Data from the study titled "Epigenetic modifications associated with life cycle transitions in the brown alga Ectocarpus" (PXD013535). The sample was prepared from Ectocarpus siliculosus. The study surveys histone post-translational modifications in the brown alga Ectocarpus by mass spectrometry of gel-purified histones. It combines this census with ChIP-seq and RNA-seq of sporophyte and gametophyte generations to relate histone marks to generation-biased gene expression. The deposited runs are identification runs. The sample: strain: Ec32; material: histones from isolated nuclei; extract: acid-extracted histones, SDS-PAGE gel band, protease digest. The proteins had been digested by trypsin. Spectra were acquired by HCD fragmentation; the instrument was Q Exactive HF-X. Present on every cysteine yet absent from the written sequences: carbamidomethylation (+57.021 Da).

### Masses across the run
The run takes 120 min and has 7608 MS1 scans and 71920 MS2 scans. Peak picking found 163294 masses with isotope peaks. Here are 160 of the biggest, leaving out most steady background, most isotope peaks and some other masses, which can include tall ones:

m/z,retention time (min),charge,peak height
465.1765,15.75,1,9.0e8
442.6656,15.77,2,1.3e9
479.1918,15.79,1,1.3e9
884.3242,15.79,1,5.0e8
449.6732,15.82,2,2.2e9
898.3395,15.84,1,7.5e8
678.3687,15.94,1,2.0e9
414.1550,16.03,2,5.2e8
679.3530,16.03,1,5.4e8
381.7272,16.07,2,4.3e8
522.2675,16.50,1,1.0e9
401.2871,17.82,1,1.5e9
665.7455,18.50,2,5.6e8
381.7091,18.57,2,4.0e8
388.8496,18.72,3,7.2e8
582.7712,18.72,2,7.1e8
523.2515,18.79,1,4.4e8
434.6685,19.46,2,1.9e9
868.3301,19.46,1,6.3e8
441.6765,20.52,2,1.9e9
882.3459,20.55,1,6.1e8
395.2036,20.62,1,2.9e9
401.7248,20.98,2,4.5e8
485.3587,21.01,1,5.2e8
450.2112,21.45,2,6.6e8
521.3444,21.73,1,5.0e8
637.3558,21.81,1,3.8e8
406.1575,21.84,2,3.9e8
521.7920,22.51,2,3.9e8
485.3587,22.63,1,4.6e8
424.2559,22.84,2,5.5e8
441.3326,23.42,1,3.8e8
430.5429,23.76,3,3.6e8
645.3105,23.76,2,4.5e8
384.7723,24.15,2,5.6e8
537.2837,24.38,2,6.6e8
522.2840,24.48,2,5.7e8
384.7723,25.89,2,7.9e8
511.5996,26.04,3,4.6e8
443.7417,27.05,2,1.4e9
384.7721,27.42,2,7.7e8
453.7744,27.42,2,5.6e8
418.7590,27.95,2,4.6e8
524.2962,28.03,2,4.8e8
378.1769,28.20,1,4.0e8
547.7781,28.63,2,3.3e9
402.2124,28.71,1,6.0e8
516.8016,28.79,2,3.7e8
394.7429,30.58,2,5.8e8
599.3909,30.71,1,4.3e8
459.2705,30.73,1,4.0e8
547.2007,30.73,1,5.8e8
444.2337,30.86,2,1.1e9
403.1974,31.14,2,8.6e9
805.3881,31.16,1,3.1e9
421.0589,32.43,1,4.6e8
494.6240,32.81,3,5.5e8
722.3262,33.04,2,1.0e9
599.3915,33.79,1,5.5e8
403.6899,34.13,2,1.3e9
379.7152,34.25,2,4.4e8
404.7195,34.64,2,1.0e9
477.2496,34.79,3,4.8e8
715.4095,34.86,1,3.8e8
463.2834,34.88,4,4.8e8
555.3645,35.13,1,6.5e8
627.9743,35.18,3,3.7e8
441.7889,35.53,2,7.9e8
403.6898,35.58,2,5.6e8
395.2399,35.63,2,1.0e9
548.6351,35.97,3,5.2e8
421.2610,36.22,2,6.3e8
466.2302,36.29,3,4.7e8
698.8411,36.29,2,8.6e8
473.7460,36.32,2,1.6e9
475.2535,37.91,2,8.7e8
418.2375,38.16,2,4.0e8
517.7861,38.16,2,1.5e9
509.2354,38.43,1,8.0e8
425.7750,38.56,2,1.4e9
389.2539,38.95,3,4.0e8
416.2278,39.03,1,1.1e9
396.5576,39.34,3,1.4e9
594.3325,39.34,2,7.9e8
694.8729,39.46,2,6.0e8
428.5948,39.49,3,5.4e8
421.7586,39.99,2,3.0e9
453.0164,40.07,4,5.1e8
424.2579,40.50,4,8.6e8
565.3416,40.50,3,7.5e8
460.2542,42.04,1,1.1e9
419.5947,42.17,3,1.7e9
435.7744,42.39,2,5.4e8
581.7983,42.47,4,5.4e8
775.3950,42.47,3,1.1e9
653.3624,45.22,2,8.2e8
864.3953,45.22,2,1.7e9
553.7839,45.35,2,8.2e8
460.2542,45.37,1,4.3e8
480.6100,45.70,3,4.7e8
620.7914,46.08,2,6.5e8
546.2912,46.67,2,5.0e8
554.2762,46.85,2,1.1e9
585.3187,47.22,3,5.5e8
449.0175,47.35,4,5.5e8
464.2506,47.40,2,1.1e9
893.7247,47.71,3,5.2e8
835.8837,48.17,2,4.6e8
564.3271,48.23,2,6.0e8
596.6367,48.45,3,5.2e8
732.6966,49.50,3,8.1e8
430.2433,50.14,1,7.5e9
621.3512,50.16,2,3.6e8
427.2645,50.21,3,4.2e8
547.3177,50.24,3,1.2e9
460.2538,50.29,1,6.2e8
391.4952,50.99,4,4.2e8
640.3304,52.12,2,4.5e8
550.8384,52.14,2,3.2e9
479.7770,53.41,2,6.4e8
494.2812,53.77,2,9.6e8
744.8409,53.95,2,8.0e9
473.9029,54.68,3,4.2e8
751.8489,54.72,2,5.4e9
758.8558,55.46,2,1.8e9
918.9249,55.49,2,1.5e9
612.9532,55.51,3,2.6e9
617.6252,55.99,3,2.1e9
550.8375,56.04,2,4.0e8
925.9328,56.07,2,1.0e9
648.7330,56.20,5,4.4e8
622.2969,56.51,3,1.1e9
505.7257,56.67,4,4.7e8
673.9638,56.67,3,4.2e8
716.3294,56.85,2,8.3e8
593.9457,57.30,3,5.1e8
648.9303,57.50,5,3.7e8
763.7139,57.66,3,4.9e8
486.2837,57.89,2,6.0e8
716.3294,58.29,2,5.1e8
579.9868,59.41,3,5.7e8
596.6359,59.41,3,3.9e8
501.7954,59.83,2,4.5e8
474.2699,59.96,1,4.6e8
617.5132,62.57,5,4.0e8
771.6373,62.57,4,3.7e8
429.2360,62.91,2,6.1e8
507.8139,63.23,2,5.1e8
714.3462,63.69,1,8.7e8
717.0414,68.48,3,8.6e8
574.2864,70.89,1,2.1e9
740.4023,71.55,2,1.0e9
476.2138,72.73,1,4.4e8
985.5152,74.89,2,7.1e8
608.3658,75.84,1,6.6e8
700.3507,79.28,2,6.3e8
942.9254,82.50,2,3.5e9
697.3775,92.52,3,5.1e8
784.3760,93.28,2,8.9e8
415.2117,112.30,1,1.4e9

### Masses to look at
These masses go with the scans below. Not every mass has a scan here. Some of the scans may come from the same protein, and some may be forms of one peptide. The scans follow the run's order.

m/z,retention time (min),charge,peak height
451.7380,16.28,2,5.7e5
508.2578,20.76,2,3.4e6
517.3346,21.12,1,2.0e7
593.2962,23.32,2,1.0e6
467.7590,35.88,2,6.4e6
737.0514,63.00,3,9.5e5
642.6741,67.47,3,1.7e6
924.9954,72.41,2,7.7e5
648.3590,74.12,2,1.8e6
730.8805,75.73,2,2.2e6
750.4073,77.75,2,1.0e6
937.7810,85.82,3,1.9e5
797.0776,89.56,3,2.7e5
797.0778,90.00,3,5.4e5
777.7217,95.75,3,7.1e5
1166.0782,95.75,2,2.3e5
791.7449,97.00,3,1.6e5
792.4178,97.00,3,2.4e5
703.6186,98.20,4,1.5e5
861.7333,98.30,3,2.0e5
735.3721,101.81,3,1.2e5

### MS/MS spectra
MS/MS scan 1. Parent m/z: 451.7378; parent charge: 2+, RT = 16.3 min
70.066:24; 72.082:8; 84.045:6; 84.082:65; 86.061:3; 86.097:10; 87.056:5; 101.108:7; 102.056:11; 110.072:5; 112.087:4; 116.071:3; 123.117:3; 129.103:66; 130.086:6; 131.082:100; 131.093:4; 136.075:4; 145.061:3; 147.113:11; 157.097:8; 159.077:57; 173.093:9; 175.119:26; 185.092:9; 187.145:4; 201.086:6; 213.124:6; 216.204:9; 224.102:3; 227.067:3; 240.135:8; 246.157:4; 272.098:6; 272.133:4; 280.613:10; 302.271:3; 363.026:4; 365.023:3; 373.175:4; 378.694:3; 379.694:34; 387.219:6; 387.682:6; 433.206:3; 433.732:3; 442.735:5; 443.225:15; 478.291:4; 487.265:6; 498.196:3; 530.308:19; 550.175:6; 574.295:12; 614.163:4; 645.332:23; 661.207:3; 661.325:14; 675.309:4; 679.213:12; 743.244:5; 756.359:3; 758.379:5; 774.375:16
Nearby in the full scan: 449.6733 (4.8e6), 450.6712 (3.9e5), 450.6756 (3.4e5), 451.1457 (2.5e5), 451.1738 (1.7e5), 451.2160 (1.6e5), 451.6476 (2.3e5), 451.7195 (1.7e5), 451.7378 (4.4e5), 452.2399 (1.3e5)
Proposed peptides:
1. KEDGAINR - 0.85
From: NADH dehydrogenase (Ubiquinone) (NDA, D7FUY2)
Ion assignments: 84.08 is imm. K-NH3, 175.12 is y_1, 645.33 is y_6, 530.31 is y_5, 774.38 is y_7, 443.23 is precursor-NH3²⁺, 102.06 is imm. E, 86.10 is imm. L/I, 240.14 is b_2-H2O, 101.11 is a_1, 84.05 is imm. E-H2O, 87.06 is imm. N, 442.74 is precursor-H2O²⁺, 112.09 is imm. R-NH3, 272.13 is y_2-NH3, 373.18 is b_3, 756.36 is y_7-H2O
Probable second peptide in the scan: GSPSSGGPTR, 2+, precursor 451.72. Ions: 145.06 is b_2, 487.27 is y_5, 574.30 is y_6, 661.33 is y_7, 758.38 is y_8

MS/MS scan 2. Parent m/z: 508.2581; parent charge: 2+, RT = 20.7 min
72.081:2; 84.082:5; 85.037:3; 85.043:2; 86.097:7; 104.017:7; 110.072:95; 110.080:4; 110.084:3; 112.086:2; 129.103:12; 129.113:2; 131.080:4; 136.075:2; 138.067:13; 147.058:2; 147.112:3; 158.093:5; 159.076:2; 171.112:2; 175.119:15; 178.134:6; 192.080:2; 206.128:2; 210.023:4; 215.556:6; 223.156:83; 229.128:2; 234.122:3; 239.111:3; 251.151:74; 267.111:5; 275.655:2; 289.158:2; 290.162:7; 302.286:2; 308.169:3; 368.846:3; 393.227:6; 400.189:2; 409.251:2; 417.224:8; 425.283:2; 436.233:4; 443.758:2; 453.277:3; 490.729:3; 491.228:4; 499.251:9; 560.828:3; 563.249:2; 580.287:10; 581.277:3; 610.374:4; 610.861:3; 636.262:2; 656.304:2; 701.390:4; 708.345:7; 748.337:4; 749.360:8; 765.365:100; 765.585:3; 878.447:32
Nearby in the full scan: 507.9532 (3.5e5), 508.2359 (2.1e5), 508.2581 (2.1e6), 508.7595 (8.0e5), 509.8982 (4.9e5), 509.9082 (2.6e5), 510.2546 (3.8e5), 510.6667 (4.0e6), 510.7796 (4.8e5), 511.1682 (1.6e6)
Proposed peptides:
1. HLGQYGAGGR - 0.99
From: NADH dehydrogenase (Ubiquinone) (NDA, D7FUY2)
Ion assignments: 765.37 is y_8, 110.07 is imm. H, 223.16 is a_2, 251.15 is b_2, 878.45 is y_9, 175.12 is y_1, 580.29 is y_6, 499.25 is precursor-H2O²⁺, 417.22 is y_5, 86.10 is imm. L/I, 290.16 is b_3-H2O, 708.35 is y_7, 158.09 is y_1-NH3, 436.23 is b_4, 748.34 is y_8-NH3, 308.17 is b_3, 581.28 is b_5-H2O, 289.16 is y_3, 112.09 is imm. R-NH3, 400.19 is y_5-NH3, 136.08 is imm. Y, 171.11 is internal LG, 563.25 is y_6-NH3, 656.30 is b_6, 129.11 is imm. R

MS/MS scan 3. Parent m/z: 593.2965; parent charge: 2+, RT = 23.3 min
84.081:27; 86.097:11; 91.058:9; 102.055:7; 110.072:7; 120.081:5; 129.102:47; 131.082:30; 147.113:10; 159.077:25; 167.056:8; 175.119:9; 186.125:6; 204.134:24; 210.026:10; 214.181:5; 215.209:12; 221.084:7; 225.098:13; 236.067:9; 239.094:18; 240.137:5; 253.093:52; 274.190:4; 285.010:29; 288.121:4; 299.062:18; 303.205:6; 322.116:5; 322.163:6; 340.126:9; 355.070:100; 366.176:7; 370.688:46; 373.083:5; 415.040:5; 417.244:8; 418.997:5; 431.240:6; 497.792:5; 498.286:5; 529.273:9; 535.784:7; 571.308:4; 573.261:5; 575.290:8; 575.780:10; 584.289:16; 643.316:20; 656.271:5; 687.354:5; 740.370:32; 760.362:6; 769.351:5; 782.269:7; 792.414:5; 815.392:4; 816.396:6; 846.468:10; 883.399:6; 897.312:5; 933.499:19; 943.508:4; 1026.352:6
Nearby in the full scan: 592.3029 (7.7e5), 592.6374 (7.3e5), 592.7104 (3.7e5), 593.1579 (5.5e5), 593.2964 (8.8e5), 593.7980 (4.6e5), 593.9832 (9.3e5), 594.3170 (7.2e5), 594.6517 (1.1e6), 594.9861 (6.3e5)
Proposed peptides:
1. DHSSTQINVGK - 0.99
From: 40S ribosomal protein S21 (Esi_0003_0317, D7FW88)
Ion assignments: 253.09 is b_2, 129.10 is y_1-H2O, 84.08 is imm. K-NH3, 204.13 is y_2, 933.50 is y_9, 584.29 is precursor-H2O²⁺, 225.10 is a_2, 86.10 is imm. L/I, 147.11 is y_1, 846.47 is y_8, 340.13 is b_3, 417.24 is y_4, 535.78 is y_10²⁺, 110.07 is imm. H, 186.13 is y_2-H2O, 303.21 is y_3, 883.40 is b_8, 322.12 is b_3-H2O, 656.27 is b_6, 769.35 is b_7

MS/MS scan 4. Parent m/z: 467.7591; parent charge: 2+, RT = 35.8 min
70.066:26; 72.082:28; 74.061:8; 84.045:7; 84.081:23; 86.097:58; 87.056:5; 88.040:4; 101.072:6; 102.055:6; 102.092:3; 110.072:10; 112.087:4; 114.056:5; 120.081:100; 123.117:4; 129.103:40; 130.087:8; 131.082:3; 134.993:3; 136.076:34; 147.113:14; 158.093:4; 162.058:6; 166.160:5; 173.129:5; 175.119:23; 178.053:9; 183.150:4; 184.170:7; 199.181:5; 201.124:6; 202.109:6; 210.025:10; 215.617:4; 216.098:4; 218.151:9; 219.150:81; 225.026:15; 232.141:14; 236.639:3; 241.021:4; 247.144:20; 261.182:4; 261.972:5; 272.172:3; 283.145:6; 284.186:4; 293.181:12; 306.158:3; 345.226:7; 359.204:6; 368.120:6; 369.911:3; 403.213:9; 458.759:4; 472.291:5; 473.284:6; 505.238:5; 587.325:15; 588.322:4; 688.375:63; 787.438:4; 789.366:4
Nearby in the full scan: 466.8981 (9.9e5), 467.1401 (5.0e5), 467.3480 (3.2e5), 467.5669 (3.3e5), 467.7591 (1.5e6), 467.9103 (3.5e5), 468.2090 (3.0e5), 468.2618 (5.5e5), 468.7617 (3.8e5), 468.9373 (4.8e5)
Proposed peptides:
1. FVTNQLGR - 0.99
From: NADH dehydrogenase (Ubiquinone) (NDA, D7FUY2)
Ion assignments: 120.08 is imm. F, 219.15 is a_2, 688.38 is y_6, 86.10 is imm. L/I, 72.08 is imm. V, 175.12 is y_1, 247.14 is b_2, 587.33 is y_5, 232.14 is y_2, 74.06 is imm. T, 84.05 is imm. Q-NH3, 345.23 is y_3, 473.28 is y_4, 101.07 is imm. Q, 201.12 is internal VT, 173.13 is internal VT-CO, 87.06 is imm. N, 158.09 is y_1-NH3, 458.76 is precursor-H2O²⁺, 787.44 is y_7, 216.10 is internal TN, 112.09 is imm. R-NH3

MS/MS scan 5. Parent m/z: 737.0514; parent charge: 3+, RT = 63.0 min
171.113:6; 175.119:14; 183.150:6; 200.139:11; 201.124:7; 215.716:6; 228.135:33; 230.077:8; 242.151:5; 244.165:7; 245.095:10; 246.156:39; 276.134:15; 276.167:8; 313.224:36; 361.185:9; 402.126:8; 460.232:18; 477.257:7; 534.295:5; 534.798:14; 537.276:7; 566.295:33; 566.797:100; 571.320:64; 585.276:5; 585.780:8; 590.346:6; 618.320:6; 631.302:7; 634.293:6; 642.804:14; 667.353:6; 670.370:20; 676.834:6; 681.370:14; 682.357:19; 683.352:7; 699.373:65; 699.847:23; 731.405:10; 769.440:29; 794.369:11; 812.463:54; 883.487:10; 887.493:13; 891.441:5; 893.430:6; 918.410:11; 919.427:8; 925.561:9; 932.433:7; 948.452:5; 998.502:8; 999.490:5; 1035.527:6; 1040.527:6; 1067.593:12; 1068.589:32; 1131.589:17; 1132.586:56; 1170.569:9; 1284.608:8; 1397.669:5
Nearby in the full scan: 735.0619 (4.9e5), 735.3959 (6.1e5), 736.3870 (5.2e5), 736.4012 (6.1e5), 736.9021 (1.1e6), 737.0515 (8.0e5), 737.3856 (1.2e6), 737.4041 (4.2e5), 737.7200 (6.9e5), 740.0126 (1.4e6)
Proposed peptides:
1. M[Oxidation]GRVPLVNDGDNLIQPIDAR - 0.99
From: NADH dehydrogenase (Ubiquinone) (NDA, D7FUY2)
Ion assignments: 699.37 is y_6, 571.32 is y_5, 812.46 is y_7, 246.16 is y_2, 769.44 is b_7, 670.37 is b_6, 682.36 is y_6-NH3, 460.23 is b_4, 642.80 is b_12²⁺, 175.12 is y_1, 681.37 is y_6-H2O, 883.49 is b_8, 361.19 is y_3, 925.56 is y_8, 1170.57 is b_11, 402.13 is internal NDGD, 1284.61 is b_12, 998.50 is b_9, 585.78 is b_11²⁺, 230.08 is internal ND, 634.29 is b_12-NH3²⁺, 1397.67 is b_13, 242.15 is internal IQ
Probable second peptide in the scan: IGGIPM[Oxidation]GVINVETR, 2+, precursor 736.40. Ions: 171.11 is b_2, 228.14 is b_3, 276.17 is y_2, 618.32 is y_5, 731.41 is y_6, 887.49 is y_8, 1067.59 is b_11, 1131.59 is y_10

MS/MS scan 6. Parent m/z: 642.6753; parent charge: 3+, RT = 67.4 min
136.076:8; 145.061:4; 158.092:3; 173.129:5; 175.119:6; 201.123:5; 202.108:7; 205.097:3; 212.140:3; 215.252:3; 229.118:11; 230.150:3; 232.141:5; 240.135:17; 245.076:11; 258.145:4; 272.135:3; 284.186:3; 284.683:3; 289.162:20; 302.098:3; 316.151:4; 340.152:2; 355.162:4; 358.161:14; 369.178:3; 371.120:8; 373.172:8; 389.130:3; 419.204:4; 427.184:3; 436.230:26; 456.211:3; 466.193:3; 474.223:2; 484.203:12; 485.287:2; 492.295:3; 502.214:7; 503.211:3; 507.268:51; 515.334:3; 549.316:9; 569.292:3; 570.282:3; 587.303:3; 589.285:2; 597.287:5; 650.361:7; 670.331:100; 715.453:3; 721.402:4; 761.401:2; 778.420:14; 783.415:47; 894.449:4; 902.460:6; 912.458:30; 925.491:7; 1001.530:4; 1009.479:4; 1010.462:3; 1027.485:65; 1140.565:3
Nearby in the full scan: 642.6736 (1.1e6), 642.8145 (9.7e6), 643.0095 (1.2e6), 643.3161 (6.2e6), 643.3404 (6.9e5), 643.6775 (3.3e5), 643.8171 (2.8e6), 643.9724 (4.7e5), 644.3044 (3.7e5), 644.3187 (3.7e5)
Proposed peptides:
1. SSVNDKTVAVFGATGFLGR - 0.90
From: NADH dehydrogenase (Ubiquinone) (NDA, D7FUY2)
Ion assignments: 778.42 is y_8, 549.32 is y_5, 650.36 is y_6, 925.49 is y_9, 175.12 is y_1, 902.46 is b_9, 232.14 is y_2, 721.40 is y_7, 1001.53 is b_10, 492.30 is y_4, 158.09 is y_1-NH3, 503.21 is b_5, 761.40 is y_8-NH3

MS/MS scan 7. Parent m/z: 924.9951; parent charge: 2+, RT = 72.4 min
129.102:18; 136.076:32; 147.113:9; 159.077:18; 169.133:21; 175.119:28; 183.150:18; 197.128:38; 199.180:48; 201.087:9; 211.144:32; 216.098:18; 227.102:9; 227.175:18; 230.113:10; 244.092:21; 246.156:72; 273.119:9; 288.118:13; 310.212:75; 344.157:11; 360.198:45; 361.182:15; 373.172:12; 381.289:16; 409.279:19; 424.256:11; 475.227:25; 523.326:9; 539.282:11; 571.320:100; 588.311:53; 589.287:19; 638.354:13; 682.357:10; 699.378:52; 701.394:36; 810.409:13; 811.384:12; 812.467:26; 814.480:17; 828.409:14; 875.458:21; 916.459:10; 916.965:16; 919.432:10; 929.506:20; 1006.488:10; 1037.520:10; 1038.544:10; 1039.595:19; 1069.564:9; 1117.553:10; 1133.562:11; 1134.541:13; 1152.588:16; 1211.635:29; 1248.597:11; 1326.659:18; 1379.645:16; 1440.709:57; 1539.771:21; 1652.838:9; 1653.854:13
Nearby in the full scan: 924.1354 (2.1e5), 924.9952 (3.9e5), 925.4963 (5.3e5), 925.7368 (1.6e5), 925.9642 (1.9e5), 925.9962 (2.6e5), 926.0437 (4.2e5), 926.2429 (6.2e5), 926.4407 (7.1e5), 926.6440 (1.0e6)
Against scan 5, the neutral mass is about 360.16 Da lighter. The peaks in common include that scan's y_1, y_2, y_3, y_5, y_6 and y_7. Shifted by that mass: that scan's b_6 to 310.21 (b_3 here), b_7 to 409.28 (b_4 here), b_8 to 523.33 (b_5 here), b_9 to 638.35 (b_6 here), b_11 to 810.41 (b_8 here).
Proposed peptides:
1. VPLVNDGDNLIQPIDAR - 0.99
From: NADH dehydrogenase (Ubiquinone) (NDA, D7FUY2)
Ion assignments: 571.32 is y_5, 310.21 is b_3, 246.16 is y_2, 1440.71 is y_13, 699.38 is y_6, 199.18 is internal LI-CO, 197.13 is b_2, 211.14 is internal PL, 1211.64 is y_11, 175.12 is y_1, 812.47 is y_7, 875.46 is y_16²⁺, 1539.77 is y_14, 169.13 is a_2, 409.28 is b_4, 1039.60 is y_9, 183.15 is internal PL-CO, 227.18 is internal LI, 1326.66 is y_12, 381.29 is a_4, 361.18 is y_3, 638.35 is b_6, 1653.85 is y_15+i, 810.41 is b_8, 424.26 is internal PLVN, 539.28 is internal PLVND, 344.16 is y_3-NH3, 682.36 is y_6-NH3, 1037.52 is b_10, 1652.84 is y_15, 523.33 is b_5

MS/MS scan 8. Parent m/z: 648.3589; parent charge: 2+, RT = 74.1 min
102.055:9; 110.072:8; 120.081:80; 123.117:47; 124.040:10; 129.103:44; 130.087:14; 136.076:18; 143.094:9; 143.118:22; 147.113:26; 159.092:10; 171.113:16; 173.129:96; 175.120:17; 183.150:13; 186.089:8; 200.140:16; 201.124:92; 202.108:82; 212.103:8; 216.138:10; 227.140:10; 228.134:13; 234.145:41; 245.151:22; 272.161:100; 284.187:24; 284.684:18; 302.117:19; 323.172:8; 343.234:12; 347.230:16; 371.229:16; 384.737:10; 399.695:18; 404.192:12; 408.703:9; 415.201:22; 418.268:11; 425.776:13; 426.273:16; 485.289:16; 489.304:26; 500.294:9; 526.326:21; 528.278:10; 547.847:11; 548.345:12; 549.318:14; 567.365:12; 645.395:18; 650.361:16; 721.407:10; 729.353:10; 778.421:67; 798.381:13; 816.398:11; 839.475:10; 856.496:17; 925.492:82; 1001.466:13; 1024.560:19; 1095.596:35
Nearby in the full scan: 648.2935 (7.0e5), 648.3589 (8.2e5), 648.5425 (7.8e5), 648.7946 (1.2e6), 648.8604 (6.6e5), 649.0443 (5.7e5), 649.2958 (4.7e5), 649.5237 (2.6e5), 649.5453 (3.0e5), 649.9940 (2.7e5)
Compared with scan 6, the neutral mass is about 630.30 Da lighter. Shared peaks include that scan's y_1, y_5, y_6, y_7, y_8 and y_9. Moved by the same mass: scan 6's b_9 to 272.16 (b_3 here), b_10 to 371.23 (b_4 here).
Proposed peptides:
1. TVAVFGATGFLGR - 0.99
From: NADH dehydrogenase (Ubiquinone) (NDA, D7FUY2)
Ion assignments: 272.16 is b_3, 173.13 is a_2, 201.12 is b_2, 925.49 is y_9, 120.08 is imm. F, 778.42 is y_8, 1095.60 is y_11, 143.12 is internal VA-CO, 1024.56 is y_10, 175.12 is y_1, 650.36 is y_6, 171.11 is internal VA, 371.23 is b_4, 549.32 is y_5, 343.23 is a_4, 721.41 is y_7

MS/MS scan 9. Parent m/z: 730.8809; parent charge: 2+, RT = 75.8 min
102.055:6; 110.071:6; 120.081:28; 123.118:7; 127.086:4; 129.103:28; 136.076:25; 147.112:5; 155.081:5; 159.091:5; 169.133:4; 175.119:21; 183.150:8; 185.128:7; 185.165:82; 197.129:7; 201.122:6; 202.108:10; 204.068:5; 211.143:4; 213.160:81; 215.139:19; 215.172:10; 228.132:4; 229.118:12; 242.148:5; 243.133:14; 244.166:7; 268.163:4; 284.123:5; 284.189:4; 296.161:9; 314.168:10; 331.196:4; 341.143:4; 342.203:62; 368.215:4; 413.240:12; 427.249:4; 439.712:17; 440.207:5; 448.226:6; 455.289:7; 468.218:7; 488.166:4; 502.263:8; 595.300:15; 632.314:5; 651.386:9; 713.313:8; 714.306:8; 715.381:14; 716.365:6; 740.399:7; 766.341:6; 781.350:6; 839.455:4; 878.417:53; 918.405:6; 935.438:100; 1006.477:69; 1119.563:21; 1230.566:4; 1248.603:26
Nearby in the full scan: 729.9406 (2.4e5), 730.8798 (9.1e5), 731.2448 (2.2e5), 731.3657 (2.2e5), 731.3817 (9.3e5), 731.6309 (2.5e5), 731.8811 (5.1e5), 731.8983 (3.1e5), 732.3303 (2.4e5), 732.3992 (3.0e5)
Proposed peptides:
1. LVELAGPGEFSWR - 0.99
From: NADH dehydrogenase (Ubiquinone) (NDA, D7FUY2)
Ion assignments: 935.44 is y_8, 185.17 is a_2, 213.16 is b_2, 1006.48 is y_9, 342.20 is b_3, 878.42 is y_7, 120.08 is imm. F, 1248.60 is y_11, 1119.56 is y_10, 175.12 is y_1, 215.14 is internal EL-CO, 439.71 is y_7²⁺, 595.30 is y_4, 243.13 is internal EL, 229.12 is internal VE, 413.24 is internal VELA, 185.13 is internal LA, 455.29 is b_4, 102.06 is imm. E, 918.41 is y_8-NH3, 201.12 is internal VE-CO, 155.08 is internal GP, 284.12 is internal PGE, 159.09 is imm. W, 127.09 is internal GP-CO

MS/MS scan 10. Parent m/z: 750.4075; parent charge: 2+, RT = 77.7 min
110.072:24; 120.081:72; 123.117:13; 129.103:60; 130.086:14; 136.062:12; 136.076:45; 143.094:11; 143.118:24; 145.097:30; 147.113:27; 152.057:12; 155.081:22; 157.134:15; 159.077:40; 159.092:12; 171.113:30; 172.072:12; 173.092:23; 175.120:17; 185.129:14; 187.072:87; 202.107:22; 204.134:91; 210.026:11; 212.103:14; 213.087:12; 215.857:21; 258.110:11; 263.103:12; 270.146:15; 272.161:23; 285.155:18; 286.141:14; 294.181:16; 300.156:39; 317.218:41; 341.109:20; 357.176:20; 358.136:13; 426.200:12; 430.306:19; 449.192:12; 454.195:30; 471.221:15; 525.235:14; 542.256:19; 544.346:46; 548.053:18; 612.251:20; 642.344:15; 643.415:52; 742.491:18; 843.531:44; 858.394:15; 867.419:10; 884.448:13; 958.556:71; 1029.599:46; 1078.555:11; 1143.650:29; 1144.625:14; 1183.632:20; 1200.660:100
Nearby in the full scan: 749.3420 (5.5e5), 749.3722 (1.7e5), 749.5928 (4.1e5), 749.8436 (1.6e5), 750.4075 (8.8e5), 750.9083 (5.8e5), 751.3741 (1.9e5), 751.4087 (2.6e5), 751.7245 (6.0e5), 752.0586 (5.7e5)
Proposed peptides:
1. DAIGNADTVVNLIGK - 0.99
From: NADH dehydrogenase (Ubiquinone) (NDA, D7FUY2)
Ion assignments: 1200.66 is y_12, 204.13 is y_2, 187.07 is b_2, 958.56 is y_9, 129.10 is y_1-H2O, 643.42 is y_6, 544.35 is y_5, 1029.60 is y_10, 843.53 is y_8, 317.22 is y_3, 159.08 is a_2, 300.16 is b_3, 171.11 is internal IG, 454.20 is b_5-NH3, 147.11 is y_1, 143.12 is internal IG-CO, 272.16 is a_3, 357.18 is b_4, 1183.63 is y_12-NH3, 430.31 is y_4, 542.26 is b_6, 285.16 is internal IGN, 157.13 is internal AI-CO, 471.22 is b_5, 130.09 is y_1-NH3, 525.24 is b_6-NH3, 185.13 is internal AI, 358.14 is internal GNAD, 172.07 is internal GN

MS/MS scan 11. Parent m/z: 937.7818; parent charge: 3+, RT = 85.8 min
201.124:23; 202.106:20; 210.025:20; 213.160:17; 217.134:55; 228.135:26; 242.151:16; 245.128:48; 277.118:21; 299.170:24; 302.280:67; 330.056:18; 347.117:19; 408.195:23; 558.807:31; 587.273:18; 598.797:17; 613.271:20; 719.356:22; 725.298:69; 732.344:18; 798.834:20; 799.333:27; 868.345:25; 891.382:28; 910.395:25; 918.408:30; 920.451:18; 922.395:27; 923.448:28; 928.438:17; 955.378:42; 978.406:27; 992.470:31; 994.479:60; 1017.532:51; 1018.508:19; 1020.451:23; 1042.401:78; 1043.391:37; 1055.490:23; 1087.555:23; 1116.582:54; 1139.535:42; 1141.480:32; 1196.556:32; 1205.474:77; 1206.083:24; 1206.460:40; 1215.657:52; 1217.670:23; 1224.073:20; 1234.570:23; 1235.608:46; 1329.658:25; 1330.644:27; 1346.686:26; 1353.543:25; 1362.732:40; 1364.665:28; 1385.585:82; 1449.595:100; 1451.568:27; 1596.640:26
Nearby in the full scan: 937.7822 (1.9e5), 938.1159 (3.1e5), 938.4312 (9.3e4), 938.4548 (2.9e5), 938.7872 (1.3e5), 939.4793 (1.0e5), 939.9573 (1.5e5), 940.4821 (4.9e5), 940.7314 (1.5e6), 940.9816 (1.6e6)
Proposed peptides:
1. TKVQFDLGQVVFPFYSSSDEQSM[Oxidation]R - 0.90
From: NADH dehydrogenase (Ubiquinone) (NDA, D7FUY2)
Ion assignments: 1449.60 is y_12, 1385.59 is y_12-CH4SO, 1042.40 is y_9, 1205.47 is y_10, 725.30 is y_12²⁺, 1215.66 is b_11, 1017.53 is b_9, 955.38 is y_8, 1362.73 is b_12, 1141.48 is y_10-CH4SO, 558.81 is b_10²⁺, 891.38 is y_8-CH4SO, 799.33 is y_13²⁺+i, 978.41 is y_9-CH4SO, 1596.64 is y_13, 868.35 is y_7, 299.17 is internal LGQ, 798.83 is y_13²⁺

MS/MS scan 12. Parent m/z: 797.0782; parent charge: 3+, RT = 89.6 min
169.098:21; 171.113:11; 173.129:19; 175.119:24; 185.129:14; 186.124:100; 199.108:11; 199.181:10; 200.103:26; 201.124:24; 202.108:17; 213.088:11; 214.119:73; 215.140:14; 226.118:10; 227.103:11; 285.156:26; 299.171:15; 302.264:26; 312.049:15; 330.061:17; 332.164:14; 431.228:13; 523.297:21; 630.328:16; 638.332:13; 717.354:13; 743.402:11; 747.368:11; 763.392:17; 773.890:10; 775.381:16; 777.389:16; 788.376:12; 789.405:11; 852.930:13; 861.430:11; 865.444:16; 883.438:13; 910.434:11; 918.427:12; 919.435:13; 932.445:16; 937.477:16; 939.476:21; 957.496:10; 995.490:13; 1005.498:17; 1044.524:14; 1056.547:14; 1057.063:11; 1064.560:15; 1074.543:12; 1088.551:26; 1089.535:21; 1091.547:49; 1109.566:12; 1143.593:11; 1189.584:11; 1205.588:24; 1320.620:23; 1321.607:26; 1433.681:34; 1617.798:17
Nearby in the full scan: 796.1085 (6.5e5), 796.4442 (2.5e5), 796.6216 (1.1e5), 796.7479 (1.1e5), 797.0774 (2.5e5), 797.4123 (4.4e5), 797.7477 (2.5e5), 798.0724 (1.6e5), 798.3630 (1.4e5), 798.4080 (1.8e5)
Proposed peptides:
1. NVAQVLM[Oxidation]AIIDNPENLDYRGK - 0.99
From: NADH dehydrogenase (Ubiquinone) (NDA, D7FUY2)
Ion assignments: 186.12 is a_2, 214.12 is b_2, 1091.55 is y_9, 1433.68 is y_12, 285.16 is b_3, 1088.55 is y_19²⁺, 200.10 is internal AQ, 1205.59 is y_10, 1320.62 is y_11, 939.48 is y_16²⁺, 523.30 is y_4, 1617.80 is y_14, 865.44 is y_7, 299.17 is internal VAQ, 1044.52 is y_18-NH3²⁺, 185.13 is internal AI, 332.16 is internal LM[Oxidation]A, 717.35 is y_12²⁺, 638.33 is y_5, 1074.54 is y_9-NH3, 199.11 is internal PE-CO, 227.10 is internal PE, 171.11 is internal VA, 773.89 is y_13²⁺

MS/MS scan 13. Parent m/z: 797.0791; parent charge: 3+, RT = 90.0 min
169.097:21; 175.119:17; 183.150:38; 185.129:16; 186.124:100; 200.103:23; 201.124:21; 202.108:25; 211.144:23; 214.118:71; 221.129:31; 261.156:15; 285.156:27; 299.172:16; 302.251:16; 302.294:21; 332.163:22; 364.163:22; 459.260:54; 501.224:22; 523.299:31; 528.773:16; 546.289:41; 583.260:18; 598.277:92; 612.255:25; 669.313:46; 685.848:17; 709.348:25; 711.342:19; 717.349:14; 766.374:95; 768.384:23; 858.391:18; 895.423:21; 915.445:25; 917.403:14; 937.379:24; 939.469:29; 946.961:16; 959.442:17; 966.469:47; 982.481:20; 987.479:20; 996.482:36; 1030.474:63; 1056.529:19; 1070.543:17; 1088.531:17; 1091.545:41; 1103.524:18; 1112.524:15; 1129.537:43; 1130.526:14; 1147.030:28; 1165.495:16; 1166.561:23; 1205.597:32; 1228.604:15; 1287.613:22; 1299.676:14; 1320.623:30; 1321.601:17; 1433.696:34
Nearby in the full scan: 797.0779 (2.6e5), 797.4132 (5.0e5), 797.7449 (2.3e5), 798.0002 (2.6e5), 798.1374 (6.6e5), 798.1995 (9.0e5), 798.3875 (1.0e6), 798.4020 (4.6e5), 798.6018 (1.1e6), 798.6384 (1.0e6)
Same precursor as scan 12 and at about the same time. Recurring here: that scan's b_3, y_4, y_9, y_10, y_11, y_12, y_12²⁺ and y_16²⁺.
Proposed peptides:
1. NVAQVLM[Oxidation]AIIDNPENLDYRGK - 0.90
From: NADH dehydrogenase (Ubiquinone) (NDA, D7FUY2)
Ion assignments: 186.12 is a_2, 214.12 is b_2, 1091.55 is y_9, 1433.70 is y_12, 1205.60 is y_10, 523.30 is y_4, 1320.62 is y_11, 939.47 is y_16²⁺, 285.16 is b_3, 332.16 is internal LM[Oxidation]A, 299.17 is internal VAQ, 717.35 is y_12²⁺

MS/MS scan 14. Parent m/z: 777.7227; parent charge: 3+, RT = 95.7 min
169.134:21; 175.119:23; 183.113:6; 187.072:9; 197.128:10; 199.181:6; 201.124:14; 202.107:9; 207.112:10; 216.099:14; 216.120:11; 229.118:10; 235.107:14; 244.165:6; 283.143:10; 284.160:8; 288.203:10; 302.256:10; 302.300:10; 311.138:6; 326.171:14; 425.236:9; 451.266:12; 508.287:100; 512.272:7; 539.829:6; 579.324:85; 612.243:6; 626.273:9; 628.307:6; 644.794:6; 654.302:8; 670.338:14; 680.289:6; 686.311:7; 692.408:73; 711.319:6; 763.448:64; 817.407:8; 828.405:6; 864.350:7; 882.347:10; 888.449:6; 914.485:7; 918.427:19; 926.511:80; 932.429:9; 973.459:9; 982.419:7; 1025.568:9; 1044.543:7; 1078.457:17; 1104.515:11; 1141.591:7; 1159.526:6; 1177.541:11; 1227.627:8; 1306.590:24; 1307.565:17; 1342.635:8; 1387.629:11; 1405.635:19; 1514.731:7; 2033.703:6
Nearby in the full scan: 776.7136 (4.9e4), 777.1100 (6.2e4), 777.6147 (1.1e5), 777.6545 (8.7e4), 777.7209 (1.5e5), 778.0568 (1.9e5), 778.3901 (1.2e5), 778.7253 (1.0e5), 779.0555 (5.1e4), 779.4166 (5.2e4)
Proposed peptides:
1. LDPVSGTFTGESDVYALAGYLR - 0.99
From: 40S ribosomal protein S21 (Esi_0003_0317, D7FW88)
Ion assignments: 508.29 is y_4, 579.32 is y_5, 926.51 is y_8, 692.41 is y_6, 763.45 is y_7, 1306.59 is b_13, 175.12 is y_1, 169.13 is internal PV-CO, 1405.64 is b_14, 201.12 is a_2, 235.11 is internal YA, 670.34 is b_7, 326.17 is b_3, 451.27 is y_3, 1104.52 is b_11, 1387.63 is b_14-H2O, 229.12 is b_2, 288.20 is y_2, 207.11 is internal YA-CO, 197.13 is internal PV, 1025.57 is y_9, 187.07 is internal GE, 425.24 is b_4, 284.16 is internal PVS, 817.41 is b_8, 1227.63 is y_11, 512.27 is b_5, 1514.73 is y_14

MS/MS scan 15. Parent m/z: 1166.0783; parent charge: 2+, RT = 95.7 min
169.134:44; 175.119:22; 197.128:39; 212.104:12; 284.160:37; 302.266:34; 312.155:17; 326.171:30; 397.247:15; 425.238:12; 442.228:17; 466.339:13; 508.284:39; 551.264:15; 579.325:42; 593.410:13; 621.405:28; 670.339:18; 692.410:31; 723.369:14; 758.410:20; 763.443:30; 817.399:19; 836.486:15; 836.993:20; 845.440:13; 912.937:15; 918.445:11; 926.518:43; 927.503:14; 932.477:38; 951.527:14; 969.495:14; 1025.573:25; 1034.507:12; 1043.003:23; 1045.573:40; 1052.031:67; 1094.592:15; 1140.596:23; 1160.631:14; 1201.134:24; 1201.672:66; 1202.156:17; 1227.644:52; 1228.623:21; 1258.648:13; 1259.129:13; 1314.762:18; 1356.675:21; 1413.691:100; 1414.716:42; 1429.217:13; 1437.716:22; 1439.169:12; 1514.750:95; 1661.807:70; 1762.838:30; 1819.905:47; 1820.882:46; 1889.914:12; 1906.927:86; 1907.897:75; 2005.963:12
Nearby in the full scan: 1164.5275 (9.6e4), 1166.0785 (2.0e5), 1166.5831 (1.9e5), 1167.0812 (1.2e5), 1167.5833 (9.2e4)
Same neutral mass as scan 14, at another charge and at about the same time. Shared peaks include scan 14's y_4, y_5, y_6, y_7, y_8, y_9, y_11 and y_14.
Proposed peptides:
1. LDPVSGTFTGESDVYALAGYLR - 0.99
From: 40S ribosomal protein S21 (Esi_0003_0317, D7FW88)
Ion assignments: 1413.69 is y_13, 1514.75 is y_14, 1906.93 is y_18, 1661.81 is y_15, 1052.03 is y_20²⁺, 1227.64 is y_11, 1819.91 is y_17, 169.13 is internal PV-CO, 926.52 is y_8, 579.33 is y_5, 508.28 is y_4, 197.13 is internal PV, 284.16 is internal PVS, 692.41 is y_6, 763.44 is y_7, 326.17 is b_3, 1762.84 is y_16, 1025.57 is y_9, 1140.60 is y_10, 1043.00 is y_20-H2O²⁺, 175.12 is y_1, 1356.68 is y_12, 817.40 is b_8, 670.34 is b_7, 312.16 is internal DPV, 442.23 is internal PVSGT, 1889.91 is y_18-NH3, 425.24 is b_4, 2005.96 is y_19, 918.45 is b_9

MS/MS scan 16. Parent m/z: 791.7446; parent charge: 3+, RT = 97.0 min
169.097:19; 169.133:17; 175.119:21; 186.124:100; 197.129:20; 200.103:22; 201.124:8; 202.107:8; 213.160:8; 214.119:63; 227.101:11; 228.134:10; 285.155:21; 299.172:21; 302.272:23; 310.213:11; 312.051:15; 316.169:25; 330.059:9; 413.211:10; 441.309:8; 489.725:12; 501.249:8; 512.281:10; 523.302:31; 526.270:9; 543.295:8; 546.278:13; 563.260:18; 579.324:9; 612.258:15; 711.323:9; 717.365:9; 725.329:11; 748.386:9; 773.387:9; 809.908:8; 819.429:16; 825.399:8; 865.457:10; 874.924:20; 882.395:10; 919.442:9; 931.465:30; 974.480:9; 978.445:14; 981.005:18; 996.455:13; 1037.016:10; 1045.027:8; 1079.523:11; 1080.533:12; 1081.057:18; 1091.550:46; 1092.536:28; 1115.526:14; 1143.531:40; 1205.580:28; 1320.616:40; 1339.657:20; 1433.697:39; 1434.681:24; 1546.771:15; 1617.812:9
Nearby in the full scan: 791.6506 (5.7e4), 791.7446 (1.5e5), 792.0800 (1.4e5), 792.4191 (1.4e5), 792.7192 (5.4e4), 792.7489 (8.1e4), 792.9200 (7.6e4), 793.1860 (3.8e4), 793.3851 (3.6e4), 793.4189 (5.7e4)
Relative to scan 12, this peptide measures about 16.00 Da lighter. Shared peaks include that scan's y_4, y_7, y_9, y_10, y_11, y_12, y_12²⁺ and y_14. Shifted by that mass, divided by the ion's charge: that scan's y_16²⁺ to 931.47.
Proposed peptides:
1. NVAQVLMAIIDNPENLDYRGK - 0.99
From: NADH dehydrogenase (Ubiquinone) (NDA, D7FUY2)
Ion assignments: 186.12 is a_2, 214.12 is b_2, 1091.55 is y_9, 1320.62 is y_11, 1433.70 is y_12, 523.30 is y_4, 931.47 is y_16²⁺, 1205.58 is y_10, 316.17 is internal LMA, 200.10 is internal AQ, 299.17 is internal VAQ, 285.16 is b_3, 874.92 is y_15²⁺, 981.01 is y_17²⁺, 1546.77 is y_13, 546.28 is y_9²⁺, 227.10 is internal PE, 413.21 is b_4, 228.13 is internal QV, 865.46 is y_7, 512.28 is b_5, 1617.81 is y_14, 717.37 is y_12²⁺, 213.16 is internal VL, 1045.03 is y_18²⁺

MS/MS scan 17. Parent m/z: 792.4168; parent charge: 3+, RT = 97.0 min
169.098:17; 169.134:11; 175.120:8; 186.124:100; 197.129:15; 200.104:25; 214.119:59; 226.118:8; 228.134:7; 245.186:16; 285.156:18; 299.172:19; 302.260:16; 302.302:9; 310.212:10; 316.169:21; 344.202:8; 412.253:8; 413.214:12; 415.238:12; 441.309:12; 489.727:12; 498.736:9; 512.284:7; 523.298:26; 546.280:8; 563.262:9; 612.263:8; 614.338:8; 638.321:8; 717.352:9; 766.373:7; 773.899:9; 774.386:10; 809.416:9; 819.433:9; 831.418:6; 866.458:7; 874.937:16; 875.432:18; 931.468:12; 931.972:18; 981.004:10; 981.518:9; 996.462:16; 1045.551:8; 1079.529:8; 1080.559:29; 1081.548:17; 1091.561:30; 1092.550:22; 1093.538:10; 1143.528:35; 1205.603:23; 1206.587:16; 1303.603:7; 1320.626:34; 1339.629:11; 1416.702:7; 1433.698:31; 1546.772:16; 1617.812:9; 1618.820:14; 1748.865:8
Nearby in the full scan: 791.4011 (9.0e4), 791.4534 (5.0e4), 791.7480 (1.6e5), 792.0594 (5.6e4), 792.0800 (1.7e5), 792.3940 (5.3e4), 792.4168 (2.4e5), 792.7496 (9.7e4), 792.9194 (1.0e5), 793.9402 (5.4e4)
Proposed peptides:
1. NVAQVLMAIIDNPENLDYRGK via the M+2 peak - 0.99
From: NADH dehydrogenase (Ubiquinone) (NDA, D7FUY2)
Ion assignments: 186.12 is a_2, 214.12 is b_2, 1320.63 is y_11, 1433.70 is y_12, 1091.56 is y_9, 1080.56 is y_19²⁺, 523.30 is y_4, 200.10 is internal AQ, 1205.60 is y_10, 316.17 is internal LMA, 299.17 is internal VAQ, 875.43 is y_15²⁺+i, 285.16 is b_3, 931.97 is y_16²⁺+i, 874.94 is y_15²⁺, 1546.77 is y_13, 1618.82 is y_14+i, 931.47 is y_16²⁺, 415.24 is internal VLMA, 413.21 is b_4, 981.00 is y_17²⁺, 809.42 is y_14²⁺, 773.90 is y_13²⁺, 717.35 is y_12²⁺, 1617.81 is y_14, 344.20 is internal VLM, 1748.87 is y_15, 546.28 is y_9²⁺, 412.25 is internal AQVL, 638.32 is y_5, 512.28 is b_5, 1303.60 is y_11-NH3, 1416.70 is y_12-NH3, 228.13 is internal QV

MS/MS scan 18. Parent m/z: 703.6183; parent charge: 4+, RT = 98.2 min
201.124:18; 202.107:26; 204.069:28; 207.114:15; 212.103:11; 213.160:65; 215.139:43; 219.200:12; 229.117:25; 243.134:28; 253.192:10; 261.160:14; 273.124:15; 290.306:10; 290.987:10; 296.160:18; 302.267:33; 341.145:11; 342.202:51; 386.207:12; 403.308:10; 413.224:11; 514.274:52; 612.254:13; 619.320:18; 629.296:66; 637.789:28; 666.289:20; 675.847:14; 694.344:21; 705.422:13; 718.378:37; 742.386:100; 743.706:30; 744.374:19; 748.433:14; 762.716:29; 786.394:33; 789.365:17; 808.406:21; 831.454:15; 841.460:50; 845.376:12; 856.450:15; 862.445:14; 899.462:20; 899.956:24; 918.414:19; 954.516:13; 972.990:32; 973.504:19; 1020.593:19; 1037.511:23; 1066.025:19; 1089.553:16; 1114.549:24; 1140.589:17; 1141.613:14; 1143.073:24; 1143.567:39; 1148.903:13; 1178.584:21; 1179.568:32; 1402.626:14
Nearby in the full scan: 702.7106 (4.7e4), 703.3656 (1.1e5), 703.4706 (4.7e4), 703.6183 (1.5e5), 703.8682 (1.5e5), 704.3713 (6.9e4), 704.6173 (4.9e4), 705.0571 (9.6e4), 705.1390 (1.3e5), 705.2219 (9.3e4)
Proposed peptides:
1. LVELAGPGEFSWREVADLVLDTTHR via the M+1 peak - 0.99
From: NADH dehydrogenase (Ubiquinone) (NDA, D7FUY2)
Ion assignments: 742.39 is y_6, 629.30 is y_5, 213.16 is b_2, 514.27 is y_4, 342.20 is b_3, 841.46 is y_7, 215.14 is internal EL-CO, 1143.57 is y_20²⁺+i, 786.39 is b_14²⁺, 972.99 is y_16²⁺, 243.13 is internal EL, 229.12 is internal VE, 1143.07 is y_20²⁺, 1114.55 is y_19²⁺, 899.96 is y_15²⁺+i, 1037.51 is y_17²⁺, 1178.58 is y_21²⁺, 899.46 is y_15²⁺, 1066.03 is y_18²⁺, 201.12 is internal VE-CO, 1140.59 is y_10, 207.11 is y_3²⁺, 675.85 is y_12-H2O²⁺, 862.45 is b_16-H2O²⁺, 341.15 is internal GPGE, 212.10 is internal GPG, 413.22 is y_3

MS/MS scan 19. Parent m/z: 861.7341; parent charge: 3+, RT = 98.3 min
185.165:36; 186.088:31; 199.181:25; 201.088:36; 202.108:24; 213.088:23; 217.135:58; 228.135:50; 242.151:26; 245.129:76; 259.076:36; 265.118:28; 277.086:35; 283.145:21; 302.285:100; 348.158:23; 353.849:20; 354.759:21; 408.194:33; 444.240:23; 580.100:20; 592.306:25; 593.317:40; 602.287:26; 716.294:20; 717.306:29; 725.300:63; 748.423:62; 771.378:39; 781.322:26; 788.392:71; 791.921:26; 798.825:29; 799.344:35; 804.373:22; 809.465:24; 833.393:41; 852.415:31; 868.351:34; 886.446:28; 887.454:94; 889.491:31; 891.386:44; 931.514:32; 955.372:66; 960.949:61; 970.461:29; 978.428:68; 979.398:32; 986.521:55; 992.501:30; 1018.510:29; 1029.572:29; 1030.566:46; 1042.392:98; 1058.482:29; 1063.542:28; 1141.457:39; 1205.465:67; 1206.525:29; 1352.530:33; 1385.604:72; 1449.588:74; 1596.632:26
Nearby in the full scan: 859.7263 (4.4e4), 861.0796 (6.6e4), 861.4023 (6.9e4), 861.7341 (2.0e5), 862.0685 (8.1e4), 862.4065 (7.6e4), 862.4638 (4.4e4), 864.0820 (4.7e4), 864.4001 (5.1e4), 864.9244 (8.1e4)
Proposed peptides:
1. VQFDLGQVVFPFYSSSDEQSM[Oxidation]R via the M+1 peak - 0.99
From: NADH dehydrogenase (Ubiquinone) (NDA, D7FUY2)
Ion assignments: 1042.39 is y_9, 887.45 is b_8, 1449.59 is y_12, 788.39 is b_7, 1205.47 is y_10, 955.37 is y_8, 725.30 is y_12²⁺, 986.52 is b_9, 228.14 is b_2, 771.38 is b_7-NH3, 868.35 is y_7, 1352.53 is y_11, 798.83 is y_13²⁺, 717.31 is y_6-CH4SO, 781.32 is y_6, 1596.63 is y_13, 602.29 is y_5-CH4SO, 716.29 is y_12-H2O²⁺

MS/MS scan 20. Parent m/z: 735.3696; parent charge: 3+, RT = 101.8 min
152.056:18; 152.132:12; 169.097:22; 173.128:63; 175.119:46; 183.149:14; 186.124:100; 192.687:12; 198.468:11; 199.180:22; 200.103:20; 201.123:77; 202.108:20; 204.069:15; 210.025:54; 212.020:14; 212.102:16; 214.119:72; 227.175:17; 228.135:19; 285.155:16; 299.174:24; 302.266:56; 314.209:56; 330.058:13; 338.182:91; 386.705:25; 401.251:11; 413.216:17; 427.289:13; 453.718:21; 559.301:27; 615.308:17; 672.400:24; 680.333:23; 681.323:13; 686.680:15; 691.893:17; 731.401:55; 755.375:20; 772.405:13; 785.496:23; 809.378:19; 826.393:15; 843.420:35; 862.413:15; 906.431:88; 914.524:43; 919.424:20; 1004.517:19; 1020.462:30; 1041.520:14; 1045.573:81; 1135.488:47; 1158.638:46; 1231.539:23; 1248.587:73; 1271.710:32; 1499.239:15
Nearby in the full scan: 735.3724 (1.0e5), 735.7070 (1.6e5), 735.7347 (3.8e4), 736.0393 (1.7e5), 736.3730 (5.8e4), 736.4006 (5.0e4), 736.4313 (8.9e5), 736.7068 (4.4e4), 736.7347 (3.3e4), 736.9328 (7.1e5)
Compared with scan 12, the neutral mass is about 185.13 Da lighter. The peaks in common include scan 12's b_2 and b_3. Moved by the same mass: scan 12's y_7 to 680.33 (y_5 here), y_9 to 906.43 (y_7 here), y_10 to 1020.46 (y_8 here), y_11 to 1135.49 (y_9 here).
Proposed peptides:
1. NVAQVLM[Oxidation]AIIDNPENLDYR - 0.99
From: NADH dehydrogenase (Ubiquinone) (NDA, D7FUY2)
Ion assignments: 186.12 is a_2, 338.18 is y_2, 906.43 is y_7, 1248.59 is y_10, 214.12 is b_2, 1135.49 is y_9, 175.12 is y_1, 1020.46 is y_8, 680.33 is y_5, 453.72 is y_7²⁺, 755.38 is b_7-NH3, 809.38 is y_6, 413.22 is b_4, 285.16 is b_3, 772.41 is b_7

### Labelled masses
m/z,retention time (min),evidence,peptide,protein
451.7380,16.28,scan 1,KEDGAINR,NDA
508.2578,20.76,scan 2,HLGQYGAGGR,NDA
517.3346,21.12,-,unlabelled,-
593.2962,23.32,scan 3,DHSSTQINVGK,40S ribosomal protein S21 (D7FW88)
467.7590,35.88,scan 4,FVTNQLGR,NDA
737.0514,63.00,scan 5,M[Oxidation]GRVPLVNDGDNLIQPIDAR,NDA
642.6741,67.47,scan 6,SSVNDKTVAVFGATGFLGR,NDA
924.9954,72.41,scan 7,VPLVNDGDNLIQPIDAR,NDA
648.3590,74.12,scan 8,TVAVFGATGFLGR,NDA
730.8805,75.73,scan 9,LVELAGPGEFSWR,NDA
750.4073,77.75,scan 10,DAIGNADTVVNLIGK,NDA
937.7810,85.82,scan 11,TKVQFDLGQVVFPFYSSSDEQSM[Oxidation]R,NDA
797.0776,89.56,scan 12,NVAQVLM[Oxidation]AIIDNPENLDYRGK,NDA
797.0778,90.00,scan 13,NVAQVLM[Oxidation]AIIDNPENLDYRGK,NDA
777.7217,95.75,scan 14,LDPVSGTFTGESDVYALAGYLR,40S ribosomal protein S21 (D7FW88)
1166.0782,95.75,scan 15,LDPVSGTFTGESDVYALAGYLR,40S ribosomal protein S21 (D7FW88)
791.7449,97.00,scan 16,NVAQVLMAIIDNPENLDYRGK,NDA
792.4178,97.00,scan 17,NVAQVLMAIIDNPENLDYRGK via the M+2 peak,NDA
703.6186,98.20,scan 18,LVELAGPGEFSWREVADLVLDTTHR via the M+1 peak,NDA
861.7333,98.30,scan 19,VQFDLGQVVFPFYSSSDEQSM[Oxidation]R via the M+1 peak,NDA
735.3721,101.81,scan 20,NVAQVLM[Oxidation]AIIDNPENLDYR,NDA

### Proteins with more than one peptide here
- Scans 1, 2, 4, 5, 6, 7, 8, 9, 10, 11, 12, 13, 16, 17, 18, 19 and 20: 14 peptides of NADH dehydrogenase (Ubiquinone) (NDA, D7FUY2). These scans cover residues 24-60, 79-117, 129-136 and 224-289 of its 376 residues.
- Scans 3, 14 and 15: 2 peptides of 40S ribosomal protein S21 (Esi_0003_0317, D7FW88). These scans cover residues 28-60 of its 81 residues.